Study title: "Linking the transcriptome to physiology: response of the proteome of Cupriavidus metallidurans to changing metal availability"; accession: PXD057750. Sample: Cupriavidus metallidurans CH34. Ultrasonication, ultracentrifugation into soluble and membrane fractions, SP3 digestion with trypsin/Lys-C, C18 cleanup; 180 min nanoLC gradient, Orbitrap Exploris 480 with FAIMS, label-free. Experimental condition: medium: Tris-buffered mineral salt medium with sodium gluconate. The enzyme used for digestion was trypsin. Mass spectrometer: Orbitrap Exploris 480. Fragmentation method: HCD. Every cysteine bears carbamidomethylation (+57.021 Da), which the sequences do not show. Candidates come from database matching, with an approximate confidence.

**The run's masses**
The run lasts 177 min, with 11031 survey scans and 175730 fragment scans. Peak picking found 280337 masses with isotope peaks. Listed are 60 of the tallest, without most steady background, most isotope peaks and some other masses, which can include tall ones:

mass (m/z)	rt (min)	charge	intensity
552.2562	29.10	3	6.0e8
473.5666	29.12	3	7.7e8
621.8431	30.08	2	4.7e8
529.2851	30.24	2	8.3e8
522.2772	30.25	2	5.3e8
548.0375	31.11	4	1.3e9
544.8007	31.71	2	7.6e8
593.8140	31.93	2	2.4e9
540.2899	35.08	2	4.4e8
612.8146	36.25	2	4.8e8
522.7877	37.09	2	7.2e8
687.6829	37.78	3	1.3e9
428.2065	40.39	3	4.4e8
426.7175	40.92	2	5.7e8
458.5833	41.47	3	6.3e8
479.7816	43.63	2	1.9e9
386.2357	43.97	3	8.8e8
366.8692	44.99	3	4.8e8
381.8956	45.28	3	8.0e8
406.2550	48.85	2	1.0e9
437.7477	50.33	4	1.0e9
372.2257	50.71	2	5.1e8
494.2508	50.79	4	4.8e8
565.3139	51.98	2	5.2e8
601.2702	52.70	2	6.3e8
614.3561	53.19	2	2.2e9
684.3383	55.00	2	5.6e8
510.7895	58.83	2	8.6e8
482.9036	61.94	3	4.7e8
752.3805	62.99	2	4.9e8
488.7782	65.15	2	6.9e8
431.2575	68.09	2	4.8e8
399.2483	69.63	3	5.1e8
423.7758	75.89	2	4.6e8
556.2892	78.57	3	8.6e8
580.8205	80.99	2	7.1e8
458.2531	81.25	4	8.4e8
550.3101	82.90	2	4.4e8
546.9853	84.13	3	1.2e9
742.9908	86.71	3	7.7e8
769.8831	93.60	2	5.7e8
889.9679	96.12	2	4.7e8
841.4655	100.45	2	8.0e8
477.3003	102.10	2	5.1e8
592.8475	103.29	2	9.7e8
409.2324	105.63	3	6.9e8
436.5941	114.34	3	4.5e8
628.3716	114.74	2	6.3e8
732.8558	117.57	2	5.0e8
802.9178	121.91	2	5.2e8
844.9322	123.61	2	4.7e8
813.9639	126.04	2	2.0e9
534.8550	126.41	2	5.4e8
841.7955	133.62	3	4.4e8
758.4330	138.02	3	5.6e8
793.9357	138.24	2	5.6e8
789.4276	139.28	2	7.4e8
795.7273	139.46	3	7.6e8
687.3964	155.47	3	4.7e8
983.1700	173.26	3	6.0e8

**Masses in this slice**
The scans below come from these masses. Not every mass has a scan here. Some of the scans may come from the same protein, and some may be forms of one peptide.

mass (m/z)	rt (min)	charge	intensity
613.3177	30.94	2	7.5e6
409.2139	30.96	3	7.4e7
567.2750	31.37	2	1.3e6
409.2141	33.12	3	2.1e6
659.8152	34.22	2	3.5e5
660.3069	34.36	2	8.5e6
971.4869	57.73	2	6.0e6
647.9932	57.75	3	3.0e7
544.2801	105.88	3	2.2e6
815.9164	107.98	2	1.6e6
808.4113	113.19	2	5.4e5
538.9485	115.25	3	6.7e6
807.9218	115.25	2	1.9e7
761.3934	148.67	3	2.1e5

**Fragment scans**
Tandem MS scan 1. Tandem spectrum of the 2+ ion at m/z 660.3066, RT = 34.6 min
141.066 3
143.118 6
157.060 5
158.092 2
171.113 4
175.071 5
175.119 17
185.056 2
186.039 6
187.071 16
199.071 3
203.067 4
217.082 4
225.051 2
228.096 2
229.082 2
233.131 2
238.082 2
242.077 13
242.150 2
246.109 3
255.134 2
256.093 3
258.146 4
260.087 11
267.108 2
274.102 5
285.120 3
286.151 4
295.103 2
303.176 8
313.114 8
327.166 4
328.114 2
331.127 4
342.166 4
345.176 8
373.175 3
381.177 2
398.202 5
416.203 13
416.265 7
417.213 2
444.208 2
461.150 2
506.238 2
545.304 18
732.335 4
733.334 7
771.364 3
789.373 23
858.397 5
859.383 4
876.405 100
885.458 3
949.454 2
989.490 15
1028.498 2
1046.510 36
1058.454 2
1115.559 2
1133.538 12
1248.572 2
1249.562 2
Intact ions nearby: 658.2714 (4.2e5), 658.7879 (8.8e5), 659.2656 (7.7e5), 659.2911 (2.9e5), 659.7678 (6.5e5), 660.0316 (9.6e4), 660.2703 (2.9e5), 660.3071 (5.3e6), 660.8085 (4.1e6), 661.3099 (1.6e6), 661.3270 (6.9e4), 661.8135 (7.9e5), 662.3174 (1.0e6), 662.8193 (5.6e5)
Peak assignments:
- 876.405: y7
- 1046.510: y9
- 789.373: y6
- 545.304: y4
- 175.119: y1
- 187.071: b2
- 989.490: y8
- 242.077: int. N(+0.98)SG-H2O
- 1133.538: y10
- 260.087: int. N(+0.98)SG
- 313.114: b4-H2O
- 303.176: y2
- 345.176: int. SGLS
- 416.265: y3
- 143.118: int. GL-CO
- 175.071: int. N(+0.98)S-CO
- 858.397: y7-H2O
- 274.102: b3
- 286.151: y2-NH3
- 217.082: int. SE
- 258.146: int. SGL
- 331.127: b4
- 859.383: y7-NH3
- 171.113: int. GL
- 203.067: int. N(+0.98)S
- 771.364: y6-H2O
- 199.071: int. SE-H2O
- 246.109: a3
- 256.093: b3-H2O
- 1028.498: y9-H2O
- 185.056: int. N(+0.98)S-H2O
- 444.208: b5
- 1248.572: y11
- 461.150: int. SEDE
- 158.092: y1-NH3
- 242.150: int. IQ
Plausible peptides:
1. AN(+0.98)SGLSEDEIQR	0.98
Source protein: Chaperone protein DnaK (dnaK, O33522)

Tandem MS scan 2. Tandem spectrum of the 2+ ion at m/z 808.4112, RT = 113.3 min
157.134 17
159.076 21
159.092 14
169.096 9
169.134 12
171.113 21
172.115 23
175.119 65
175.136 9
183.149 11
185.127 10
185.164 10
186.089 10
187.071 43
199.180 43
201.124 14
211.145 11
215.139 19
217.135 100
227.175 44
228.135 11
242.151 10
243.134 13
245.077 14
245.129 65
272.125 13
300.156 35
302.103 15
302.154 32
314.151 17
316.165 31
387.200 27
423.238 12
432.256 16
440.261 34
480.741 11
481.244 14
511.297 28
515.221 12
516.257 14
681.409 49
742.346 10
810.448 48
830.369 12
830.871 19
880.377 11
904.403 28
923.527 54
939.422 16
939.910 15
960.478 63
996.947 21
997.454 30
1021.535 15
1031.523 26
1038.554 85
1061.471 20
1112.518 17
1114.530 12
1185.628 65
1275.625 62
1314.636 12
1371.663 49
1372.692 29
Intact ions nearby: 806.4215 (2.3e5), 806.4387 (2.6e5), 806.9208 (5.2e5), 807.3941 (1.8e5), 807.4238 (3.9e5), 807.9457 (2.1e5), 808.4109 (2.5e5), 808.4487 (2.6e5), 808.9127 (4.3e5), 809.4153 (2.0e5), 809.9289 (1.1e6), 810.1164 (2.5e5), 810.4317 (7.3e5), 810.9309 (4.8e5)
Peak assignments:
- 217.135: a2
- 1038.554: y10
- 245.129: b2
- 175.119: y1
- 1185.628: y11
- 923.527: y9
- 681.409: y7
- 810.448: y8
- 187.071: int. GE
- 300.156: int. LGE
- 440.261: y4
- 302.154: b3
- 511.297: y5
- 171.113: int. LG
- 159.076: int. GE-CO
- 215.139: int. LE-CO
- 157.134: int. IA-CO
- 1021.535: y10-NH3
- 243.134: int. LE
- 423.238: y4-NH3
- 185.127: int. IA
- 242.151: int. GIA
- 169.096: int. AP
Plausible peptides:
1. MLGEFN(+0.98)LEGIAPAPR	0.99
Source protein: Chaperone protein DnaK (dnaK, O33522)

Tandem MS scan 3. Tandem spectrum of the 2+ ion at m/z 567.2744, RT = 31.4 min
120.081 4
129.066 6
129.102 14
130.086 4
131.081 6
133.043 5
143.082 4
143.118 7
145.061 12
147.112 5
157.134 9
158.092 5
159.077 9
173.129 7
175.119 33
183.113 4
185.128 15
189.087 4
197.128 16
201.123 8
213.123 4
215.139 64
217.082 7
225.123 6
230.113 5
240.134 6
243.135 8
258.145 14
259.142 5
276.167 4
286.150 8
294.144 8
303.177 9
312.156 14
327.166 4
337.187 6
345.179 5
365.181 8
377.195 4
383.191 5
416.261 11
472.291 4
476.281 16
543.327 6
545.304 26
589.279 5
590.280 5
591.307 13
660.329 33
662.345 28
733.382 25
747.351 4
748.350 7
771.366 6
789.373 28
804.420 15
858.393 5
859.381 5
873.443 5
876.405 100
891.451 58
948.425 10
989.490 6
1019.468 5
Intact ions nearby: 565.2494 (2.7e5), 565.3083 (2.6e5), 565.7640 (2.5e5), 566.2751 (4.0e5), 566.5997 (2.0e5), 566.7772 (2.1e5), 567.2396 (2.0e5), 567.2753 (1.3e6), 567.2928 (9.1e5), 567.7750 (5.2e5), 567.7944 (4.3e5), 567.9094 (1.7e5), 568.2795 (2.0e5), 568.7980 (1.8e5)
Relative to scan 1, the neutral mass is about 186.06 Da lighter. Recurring here: that scan's y1, y2, y3, y4, y6, y7 and y8. Shifted by that mass: that scan's b4 to 145.061 (b2 here), b5 to 258.145 (b3 here).
Peak assignments:
- 876.405: y7
- 660.329: y5
- 175.119: y1
- 789.373: y6
- 545.304: y4
- 258.145: b3
- 145.061: b2
- 416.261: y3
- 303.177: y2
- 286.150: y2-NH3
- 240.134: b3-H2O
- 771.366: y6-H2O
- 989.490: y8
- 345.179: b4
- 858.393: y7-H2O
- 859.381: y7-NH3
- 158.092: y1-NH3
- 327.166: b4-H2O
Plausible peptides:
1. SGLSEDEIQR	0.99
Source protein: Chaperone protein DnaK (dnaK, O33522)

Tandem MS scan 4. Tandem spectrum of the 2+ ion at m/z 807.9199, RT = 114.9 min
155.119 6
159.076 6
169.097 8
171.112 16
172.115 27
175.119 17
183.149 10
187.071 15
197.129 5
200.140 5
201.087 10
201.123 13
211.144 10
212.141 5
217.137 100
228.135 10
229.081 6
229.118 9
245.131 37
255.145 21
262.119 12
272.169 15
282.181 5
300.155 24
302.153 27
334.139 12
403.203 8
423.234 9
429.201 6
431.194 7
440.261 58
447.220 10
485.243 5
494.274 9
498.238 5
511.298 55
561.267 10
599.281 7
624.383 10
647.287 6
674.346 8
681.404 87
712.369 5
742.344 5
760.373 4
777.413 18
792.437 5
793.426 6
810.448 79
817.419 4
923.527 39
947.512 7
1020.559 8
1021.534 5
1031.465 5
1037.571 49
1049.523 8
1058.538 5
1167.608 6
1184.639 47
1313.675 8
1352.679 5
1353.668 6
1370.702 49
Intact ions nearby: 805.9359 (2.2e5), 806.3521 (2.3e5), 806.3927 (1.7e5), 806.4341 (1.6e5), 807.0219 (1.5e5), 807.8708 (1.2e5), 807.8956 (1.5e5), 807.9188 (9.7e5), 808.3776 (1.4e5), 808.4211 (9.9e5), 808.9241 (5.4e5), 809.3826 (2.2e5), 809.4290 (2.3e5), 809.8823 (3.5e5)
Relative to scan 2, this peptide measures about 0.98 Da lighter. Shared peaks include that scan's b2, b3, y1, y4, y5, y7, y8 and y9. Shifted by that mass: scan 2's y10 to 1037.571, y11 to 1184.639.
Peak assignments:
- 217.137: a2
- 681.404: y7
- 810.448: y8
- 440.261: y4
- 511.298: y5
- 1037.571: y10
- 1370.702: y13
- 1184.639: y11
- 923.527: y9
- 245.131: b2
- 302.153: b3
- 300.155: int. LGE
- 255.145: y2-NH3
- 175.119: y1
- 171.112: int. LG
- 272.169: y2
- 187.071: int. GE
- 262.119: int. FN
- 334.139: int. GEF
- 228.135: int. NL
- 624.383: y6
- 447.220: int. LGEF
- 423.234: y4-NH3
- 494.274: y5-NH3
- 1313.675: y12
- 169.097: int. AP
- 403.203: a4
- 431.194: b4
- 1353.668: y13-NH3
- 793.426: y8-NH3
- 159.076: int. GE-CO
- 1167.608: y11-NH3
- 792.437: y8-H2O
- 282.181: int. IAP
- 200.140: int. NL-CO
- 1352.679: y13-H2O
Plausible peptides:
1. MLGEFNLEGIAPAPR	0.99
Source protein: Chaperone protein DnaK (dnaK, O33522)

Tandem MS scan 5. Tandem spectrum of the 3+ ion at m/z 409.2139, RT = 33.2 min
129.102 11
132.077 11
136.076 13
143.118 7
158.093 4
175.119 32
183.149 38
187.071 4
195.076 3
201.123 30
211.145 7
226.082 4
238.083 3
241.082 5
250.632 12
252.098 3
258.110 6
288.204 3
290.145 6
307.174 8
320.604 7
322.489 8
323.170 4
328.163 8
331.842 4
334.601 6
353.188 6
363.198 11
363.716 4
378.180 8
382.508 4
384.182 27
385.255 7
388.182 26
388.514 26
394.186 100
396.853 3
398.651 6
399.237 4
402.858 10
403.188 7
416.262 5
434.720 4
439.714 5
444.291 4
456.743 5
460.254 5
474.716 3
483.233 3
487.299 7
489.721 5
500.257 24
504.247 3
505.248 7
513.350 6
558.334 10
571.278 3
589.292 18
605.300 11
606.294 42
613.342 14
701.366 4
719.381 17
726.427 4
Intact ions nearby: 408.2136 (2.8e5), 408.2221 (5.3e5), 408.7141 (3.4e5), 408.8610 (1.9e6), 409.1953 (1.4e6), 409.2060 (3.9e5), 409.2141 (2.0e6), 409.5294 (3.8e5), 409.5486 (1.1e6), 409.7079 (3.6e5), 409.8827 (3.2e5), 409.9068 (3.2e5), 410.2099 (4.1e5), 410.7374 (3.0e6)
Peak assignments:
- 175.119: y1
- 500.257: y4
- 613.342: y5
- 250.632: y4^2
- 363.198: y3
- 307.174: y5^2
- 456.743: y8^2
- 226.082: b2-NH3
- 399.237: y7^2
- 158.093: y1-NH3
- 726.427: y6
- 363.716: y6^2
- 483.233: y4-NH3
Plausible peptides:
1. NQADALIHSTR	0.99
Source protein: Chaperone protein DnaK (dnaK, O33522)

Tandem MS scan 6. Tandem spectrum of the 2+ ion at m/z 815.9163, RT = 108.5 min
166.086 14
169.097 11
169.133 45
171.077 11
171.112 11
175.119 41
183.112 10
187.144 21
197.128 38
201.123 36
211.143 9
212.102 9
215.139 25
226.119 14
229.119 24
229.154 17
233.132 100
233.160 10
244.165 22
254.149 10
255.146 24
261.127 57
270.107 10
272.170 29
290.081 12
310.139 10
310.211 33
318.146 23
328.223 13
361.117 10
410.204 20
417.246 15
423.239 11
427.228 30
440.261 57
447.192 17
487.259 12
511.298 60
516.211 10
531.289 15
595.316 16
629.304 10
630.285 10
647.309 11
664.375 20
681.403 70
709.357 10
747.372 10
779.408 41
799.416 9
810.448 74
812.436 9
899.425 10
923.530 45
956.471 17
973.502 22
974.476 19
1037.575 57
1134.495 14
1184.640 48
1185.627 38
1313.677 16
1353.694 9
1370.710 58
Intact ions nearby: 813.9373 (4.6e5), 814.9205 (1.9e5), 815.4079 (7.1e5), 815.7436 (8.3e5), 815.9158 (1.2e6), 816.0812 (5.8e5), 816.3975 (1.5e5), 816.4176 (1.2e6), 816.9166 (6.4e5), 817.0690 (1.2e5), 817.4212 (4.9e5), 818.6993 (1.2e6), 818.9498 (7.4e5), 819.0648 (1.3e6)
Compared with scan 4, the neutral mass is about 15.99 Da heavier. Recurring here: that scan's y5, y7, y8, y9, y10, y11, y12 and y13. Moved by the same mass: that scan's b2 to 261.127, b3 to 318.146, b4 to 447.192.
Peak assignments:
- 233.132: a2
- 810.448: y8
- 681.403: y7
- 511.298: y5
- 1370.710: y13
- 261.127: b2
- 1037.575: y10
- 440.261: y4
- 1184.640: y11
- 923.530: y9
- 175.119: y1
- 197.128: b2-CH4SO
- 272.170: y2
- 255.146: y2-NH3
- 318.146: b3
- 664.375: y7-NH3
- 447.192: b4
- 1313.677: y12
- 423.239: y4-NH3
- 171.112: int. LG
- 169.097: int. AP
- 254.149: b3-CH4SO
- 1353.694: y13-NH3
Plausible peptides:
1. M(+15.99)LGEFNLEGIAPAPR	0.99
Source protein: Chaperone protein DnaK (dnaK, O33522)

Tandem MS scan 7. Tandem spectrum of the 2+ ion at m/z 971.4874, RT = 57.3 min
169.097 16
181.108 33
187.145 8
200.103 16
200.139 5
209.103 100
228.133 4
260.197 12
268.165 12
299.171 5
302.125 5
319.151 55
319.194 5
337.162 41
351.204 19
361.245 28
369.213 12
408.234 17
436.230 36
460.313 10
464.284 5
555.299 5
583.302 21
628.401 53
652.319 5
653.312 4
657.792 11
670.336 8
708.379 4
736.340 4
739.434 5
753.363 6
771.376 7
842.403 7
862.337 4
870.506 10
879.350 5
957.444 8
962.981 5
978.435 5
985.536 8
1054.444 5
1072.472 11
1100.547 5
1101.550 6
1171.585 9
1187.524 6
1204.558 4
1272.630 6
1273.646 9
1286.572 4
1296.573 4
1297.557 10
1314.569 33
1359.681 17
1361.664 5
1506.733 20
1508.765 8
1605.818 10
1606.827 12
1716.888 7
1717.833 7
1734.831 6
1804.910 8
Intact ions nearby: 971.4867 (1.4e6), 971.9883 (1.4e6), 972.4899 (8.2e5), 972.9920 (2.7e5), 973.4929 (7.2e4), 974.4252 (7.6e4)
Peak assignments:
- 209.103: b2
- 319.151: b3-H2O
- 628.401: y6
- 337.162: b3
- 436.230: b4
- 181.108: a2
- 1314.569: b12
- 361.245: y3
- 583.302: b5
- 1506.733: y14
- 408.234: a4
- 1359.681: y13
- 169.097: int. PA
- 200.103: int. AQ
- 369.213: int. PAVT
- 268.165: int. PAV
- 260.197: y2
- 1606.827: y15 iso1
- 1072.472: b10
- 657.792: b12^2
- 1297.557: b12-NH3
- 460.313: y4
- 1605.818: y15
- 870.506: y8
- 1171.585: y11
- 1804.910: y17
- 670.336: b6
- 957.444: b9
- 985.536: y9
- 842.403: b8
- 771.376: b7
- 753.363: b7-H2O
- 1101.550: y10 iso1
- 1272.630: y12
- 299.171: int. AQV
- 1100.547: y10
- 962.981: prec-NH3^2
- 739.434: y7-NH3
- 652.319: b6-H2O
- 1054.444: b10-H2O
- 200.139: int. QV-CO
- 1296.573: b12-H2O
- 1286.572: a12
- 228.133: int. QV
- 653.312: b6-NH3
Plausible peptides:
1. HAQVFSTADDNQPAVTIK	0.99
Source protein: Chaperone protein DnaK (dnaK, O33522)

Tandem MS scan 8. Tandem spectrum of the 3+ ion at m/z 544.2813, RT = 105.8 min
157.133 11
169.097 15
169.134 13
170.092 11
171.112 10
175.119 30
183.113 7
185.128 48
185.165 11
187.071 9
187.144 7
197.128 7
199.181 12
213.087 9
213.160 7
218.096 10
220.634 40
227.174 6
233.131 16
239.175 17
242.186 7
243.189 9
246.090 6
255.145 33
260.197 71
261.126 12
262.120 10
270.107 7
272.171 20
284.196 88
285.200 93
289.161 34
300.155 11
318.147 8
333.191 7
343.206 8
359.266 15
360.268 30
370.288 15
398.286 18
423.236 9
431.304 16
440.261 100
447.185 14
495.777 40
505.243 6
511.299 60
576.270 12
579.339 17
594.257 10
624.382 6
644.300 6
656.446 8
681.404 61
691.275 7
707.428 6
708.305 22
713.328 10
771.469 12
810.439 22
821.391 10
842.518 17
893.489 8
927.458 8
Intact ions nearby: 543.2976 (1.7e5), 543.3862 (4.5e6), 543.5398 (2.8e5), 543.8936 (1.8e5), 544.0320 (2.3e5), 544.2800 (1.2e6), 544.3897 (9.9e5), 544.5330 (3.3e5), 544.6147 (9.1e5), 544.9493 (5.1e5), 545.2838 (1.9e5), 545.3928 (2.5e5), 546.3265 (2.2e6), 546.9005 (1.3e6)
The same neutral mass as scan 6, at another charge, but 3 min earlier. The peaks in common include that scan's b3, b4, y1, y2, y4, y5, y7 and y8.
Peak assignments:
- 440.261: y4
- 681.404: y7
- 511.299: y5
- 220.634: y4^2
- 255.145: y2-NH3
- 175.119: y1
- 708.305: b6
- 810.439: y8
- 272.171: y2
- 233.131: a2
- 447.185: b4
- 261.126: b2
- 300.155: int. LGE
- 594.257: b5
- 821.391: b7
- 423.236: y4-NH3
- 318.147: b3
- 343.206: y3
- 691.275: b6-NH3
- 197.128: b2-CH4SO
- 624.382: y6
- 644.300: b6-CH4SO
Plausible peptides:
1. M(+15.99)LGEFNLEGIAPAPR	0.99
Source protein: Chaperone protein DnaK (dnaK, O33522)

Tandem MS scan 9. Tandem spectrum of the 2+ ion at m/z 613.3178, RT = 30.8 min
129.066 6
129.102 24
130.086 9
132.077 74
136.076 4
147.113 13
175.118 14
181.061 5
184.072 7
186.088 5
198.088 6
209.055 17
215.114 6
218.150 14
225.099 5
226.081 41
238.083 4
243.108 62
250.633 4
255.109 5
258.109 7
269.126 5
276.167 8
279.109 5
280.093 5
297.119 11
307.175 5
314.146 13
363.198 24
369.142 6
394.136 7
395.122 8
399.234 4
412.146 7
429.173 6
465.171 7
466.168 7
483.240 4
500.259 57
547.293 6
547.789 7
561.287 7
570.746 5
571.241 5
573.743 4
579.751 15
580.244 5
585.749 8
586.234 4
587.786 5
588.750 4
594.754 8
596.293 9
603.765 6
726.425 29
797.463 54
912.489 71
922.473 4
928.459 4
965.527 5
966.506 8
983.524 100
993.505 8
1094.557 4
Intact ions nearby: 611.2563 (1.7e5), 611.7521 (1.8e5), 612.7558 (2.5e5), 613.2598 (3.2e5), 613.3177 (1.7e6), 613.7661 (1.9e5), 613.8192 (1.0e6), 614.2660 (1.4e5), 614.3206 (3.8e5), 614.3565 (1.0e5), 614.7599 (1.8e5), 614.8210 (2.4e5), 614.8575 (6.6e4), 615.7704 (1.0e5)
The same neutral mass as scan 5, at another charge, but 2 min earlier. Recurring here: that scan's y1, y3, y4, y5^2, y6 and y7^2.
Peak assignments:
- 983.524: y9
- 912.489: y8
- 243.108: b2
- 500.259: y4
- 797.463: y7
- 226.081: b2-NH3
- 726.425: y6
- 363.198: y3
- 175.118: y1
- 314.146: b3
- 297.119: b3-NH3
- 276.167: y2
- 966.506: y9-NH3
- 547.789: y10-NH3^2
- 412.146: b4-NH3
- 258.109: int. ADA
- 215.114: a2
- 429.173: b4
- 547.293: y10-H2O^2
- 225.099: b2-H2O
- 307.175: y5^2
- 1094.557: y10-NH3
- 399.234: y7^2
Plausible peptides:
1. NQADALIHSTR	0.99
Source protein: Chaperone protein DnaK (dnaK, O33522)

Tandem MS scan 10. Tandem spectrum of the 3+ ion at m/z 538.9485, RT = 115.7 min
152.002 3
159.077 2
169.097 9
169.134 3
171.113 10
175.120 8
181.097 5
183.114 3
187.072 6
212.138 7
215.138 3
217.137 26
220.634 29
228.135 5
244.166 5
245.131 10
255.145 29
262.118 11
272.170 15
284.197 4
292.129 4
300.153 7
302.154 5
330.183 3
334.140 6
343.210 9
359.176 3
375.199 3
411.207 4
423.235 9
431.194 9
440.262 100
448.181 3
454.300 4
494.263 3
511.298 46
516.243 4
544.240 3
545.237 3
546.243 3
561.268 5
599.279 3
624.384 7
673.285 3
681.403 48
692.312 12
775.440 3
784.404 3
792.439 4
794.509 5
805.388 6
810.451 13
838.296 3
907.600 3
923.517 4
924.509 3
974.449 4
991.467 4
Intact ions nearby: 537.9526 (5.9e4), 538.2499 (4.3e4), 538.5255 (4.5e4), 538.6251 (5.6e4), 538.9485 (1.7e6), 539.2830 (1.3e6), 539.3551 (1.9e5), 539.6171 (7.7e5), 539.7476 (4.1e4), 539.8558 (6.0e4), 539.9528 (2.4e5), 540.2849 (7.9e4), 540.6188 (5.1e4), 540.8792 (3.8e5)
The same neutral mass as scan 4, in a different charge state. Recurring here: that scan's y1, y2, y4, y5, y6, y7, y8 and y9.
Peak assignments:
- 440.262: y4
- 681.403: y7
- 511.298: y5
- 255.145: y2-NH3
- 220.634: y4^2
- 217.137: a2
- 272.170: y2
- 810.451: y8
- 692.312: b6
- 262.118: int. FN
- 171.113: int. LG
- 245.131: b2
- 431.194: b4
- 169.097: int. AP
- 343.210: y3
- 423.235: y4-NH3
- 175.120: y1
- 624.384: y6
- 300.153: int. LGE
- 187.072: int. GE
- 334.140: int. GEF
- 805.388: b7
- 302.154: b3
- 228.135: int. NL
- 991.467: b9
- 923.517: y9
- 792.439: y8-H2O
- 448.181: int. GEFN
- 494.263: y5-NH3
- 159.077: int. GE-CO
Plausible peptides:
1. MLGEFNLEGIAPAPR	0.99
Source protein: Chaperone protein DnaK (dnaK, O33522)

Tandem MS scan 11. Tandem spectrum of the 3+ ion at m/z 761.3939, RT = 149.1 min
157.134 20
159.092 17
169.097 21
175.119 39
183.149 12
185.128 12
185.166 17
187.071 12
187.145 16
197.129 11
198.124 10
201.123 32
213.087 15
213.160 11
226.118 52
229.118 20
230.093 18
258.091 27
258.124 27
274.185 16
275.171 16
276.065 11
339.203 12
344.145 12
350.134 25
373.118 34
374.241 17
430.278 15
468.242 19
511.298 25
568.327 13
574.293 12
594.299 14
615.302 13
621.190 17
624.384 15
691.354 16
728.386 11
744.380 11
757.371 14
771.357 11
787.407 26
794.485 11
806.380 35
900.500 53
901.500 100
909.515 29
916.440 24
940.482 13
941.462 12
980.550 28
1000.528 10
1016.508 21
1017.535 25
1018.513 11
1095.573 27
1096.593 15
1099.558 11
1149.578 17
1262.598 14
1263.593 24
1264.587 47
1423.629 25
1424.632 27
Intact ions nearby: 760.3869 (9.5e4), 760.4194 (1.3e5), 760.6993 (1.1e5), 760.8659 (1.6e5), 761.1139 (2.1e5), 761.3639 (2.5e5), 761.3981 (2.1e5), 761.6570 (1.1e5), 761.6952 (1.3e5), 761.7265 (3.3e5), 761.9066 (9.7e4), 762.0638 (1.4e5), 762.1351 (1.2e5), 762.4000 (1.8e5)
Peak assignments:
- 201.123: y2-NH3
- 909.515: y9
- 980.550: y10
- 1095.573: y11
- 511.298: y5
- 374.241: y4
- 275.171: y3
- 624.384: y6
- 941.462: b9-H2O
- 794.485: y8
Plausible peptides:
1. GTPQIEVSFDIDAN(+0.98)GILHVGAK	0.90
Source protein: Chaperone protein DnaK (dnaK, O33522)

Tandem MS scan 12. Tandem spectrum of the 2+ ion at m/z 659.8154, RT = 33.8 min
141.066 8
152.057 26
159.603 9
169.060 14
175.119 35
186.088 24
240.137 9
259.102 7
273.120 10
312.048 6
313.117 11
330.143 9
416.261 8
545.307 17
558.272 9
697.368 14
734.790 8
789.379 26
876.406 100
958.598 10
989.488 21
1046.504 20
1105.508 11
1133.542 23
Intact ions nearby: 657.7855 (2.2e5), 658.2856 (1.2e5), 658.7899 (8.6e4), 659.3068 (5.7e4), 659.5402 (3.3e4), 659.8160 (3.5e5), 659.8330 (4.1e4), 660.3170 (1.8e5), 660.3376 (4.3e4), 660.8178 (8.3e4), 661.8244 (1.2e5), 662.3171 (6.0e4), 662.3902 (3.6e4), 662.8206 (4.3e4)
Compared with scan 1, this peptide measures about 0.98 Da lighter. The peaks in common include scan 1's y1, y3, y4, y6, y7, y8, y9 and y10. Moved by the same mass: that scan's b2 to 186.088, b3 to 273.120, b4 to 330.143.
Peak assignments:
- 876.406: y7
- 175.119: y1
- 789.379: y6
- 186.088: b2
- 1133.542: y10
- 989.488: y8
- 1046.504: y9
- 545.307: y4
- 169.060: b2-NH3
- 313.117: b4-NH3
- 273.120: b3
- 330.143: b4
- 558.272: y10-H2O^2
- 416.261: y3
- 259.102: int. NSG
Plausible peptides:
1. ANSGLSEDEIQR	0.99
Source protein: Chaperone protein DnaK (dnaK, O33522)

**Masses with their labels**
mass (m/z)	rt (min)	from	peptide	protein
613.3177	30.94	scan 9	NQADALIHSTR	dnaK
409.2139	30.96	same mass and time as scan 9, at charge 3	NQADALIHSTR	dnaK
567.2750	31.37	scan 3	SGLSEDEIQR	dnaK
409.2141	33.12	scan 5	NQADALIHSTR	dnaK
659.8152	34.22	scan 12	ANSGLSEDEIQR	dnaK
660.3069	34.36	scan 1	AN(+0.98)SGLSEDEIQR	dnaK
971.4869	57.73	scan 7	HAQVFSTADDNQPAVTIK	dnaK
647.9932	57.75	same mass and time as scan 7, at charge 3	HAQVFSTADDNQPAVTIK	dnaK
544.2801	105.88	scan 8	M(+15.99)LGEFNLEGIAPAPR	dnaK
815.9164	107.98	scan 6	M(+15.99)LGEFNLEGIAPAPR	dnaK
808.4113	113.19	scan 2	MLGEFN(+0.98)LEGIAPAPR	dnaK
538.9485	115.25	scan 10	MLGEFNLEGIAPAPR	dnaK
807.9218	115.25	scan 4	MLGEFNLEGIAPAPR	dnaK
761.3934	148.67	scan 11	GTPQIEVSFDIDAN(+0.98)GILHVGAK	dnaK

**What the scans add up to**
- Scans 1, 2, 3, 4, 5, 6, 7, 8, 9, 10, 11 and 12: 6 peptides of Chaperone protein DnaK (dnaK, O33522). These scans cover residues 423-440, 454-490, 504-515 and 538-548 of its 648 residues.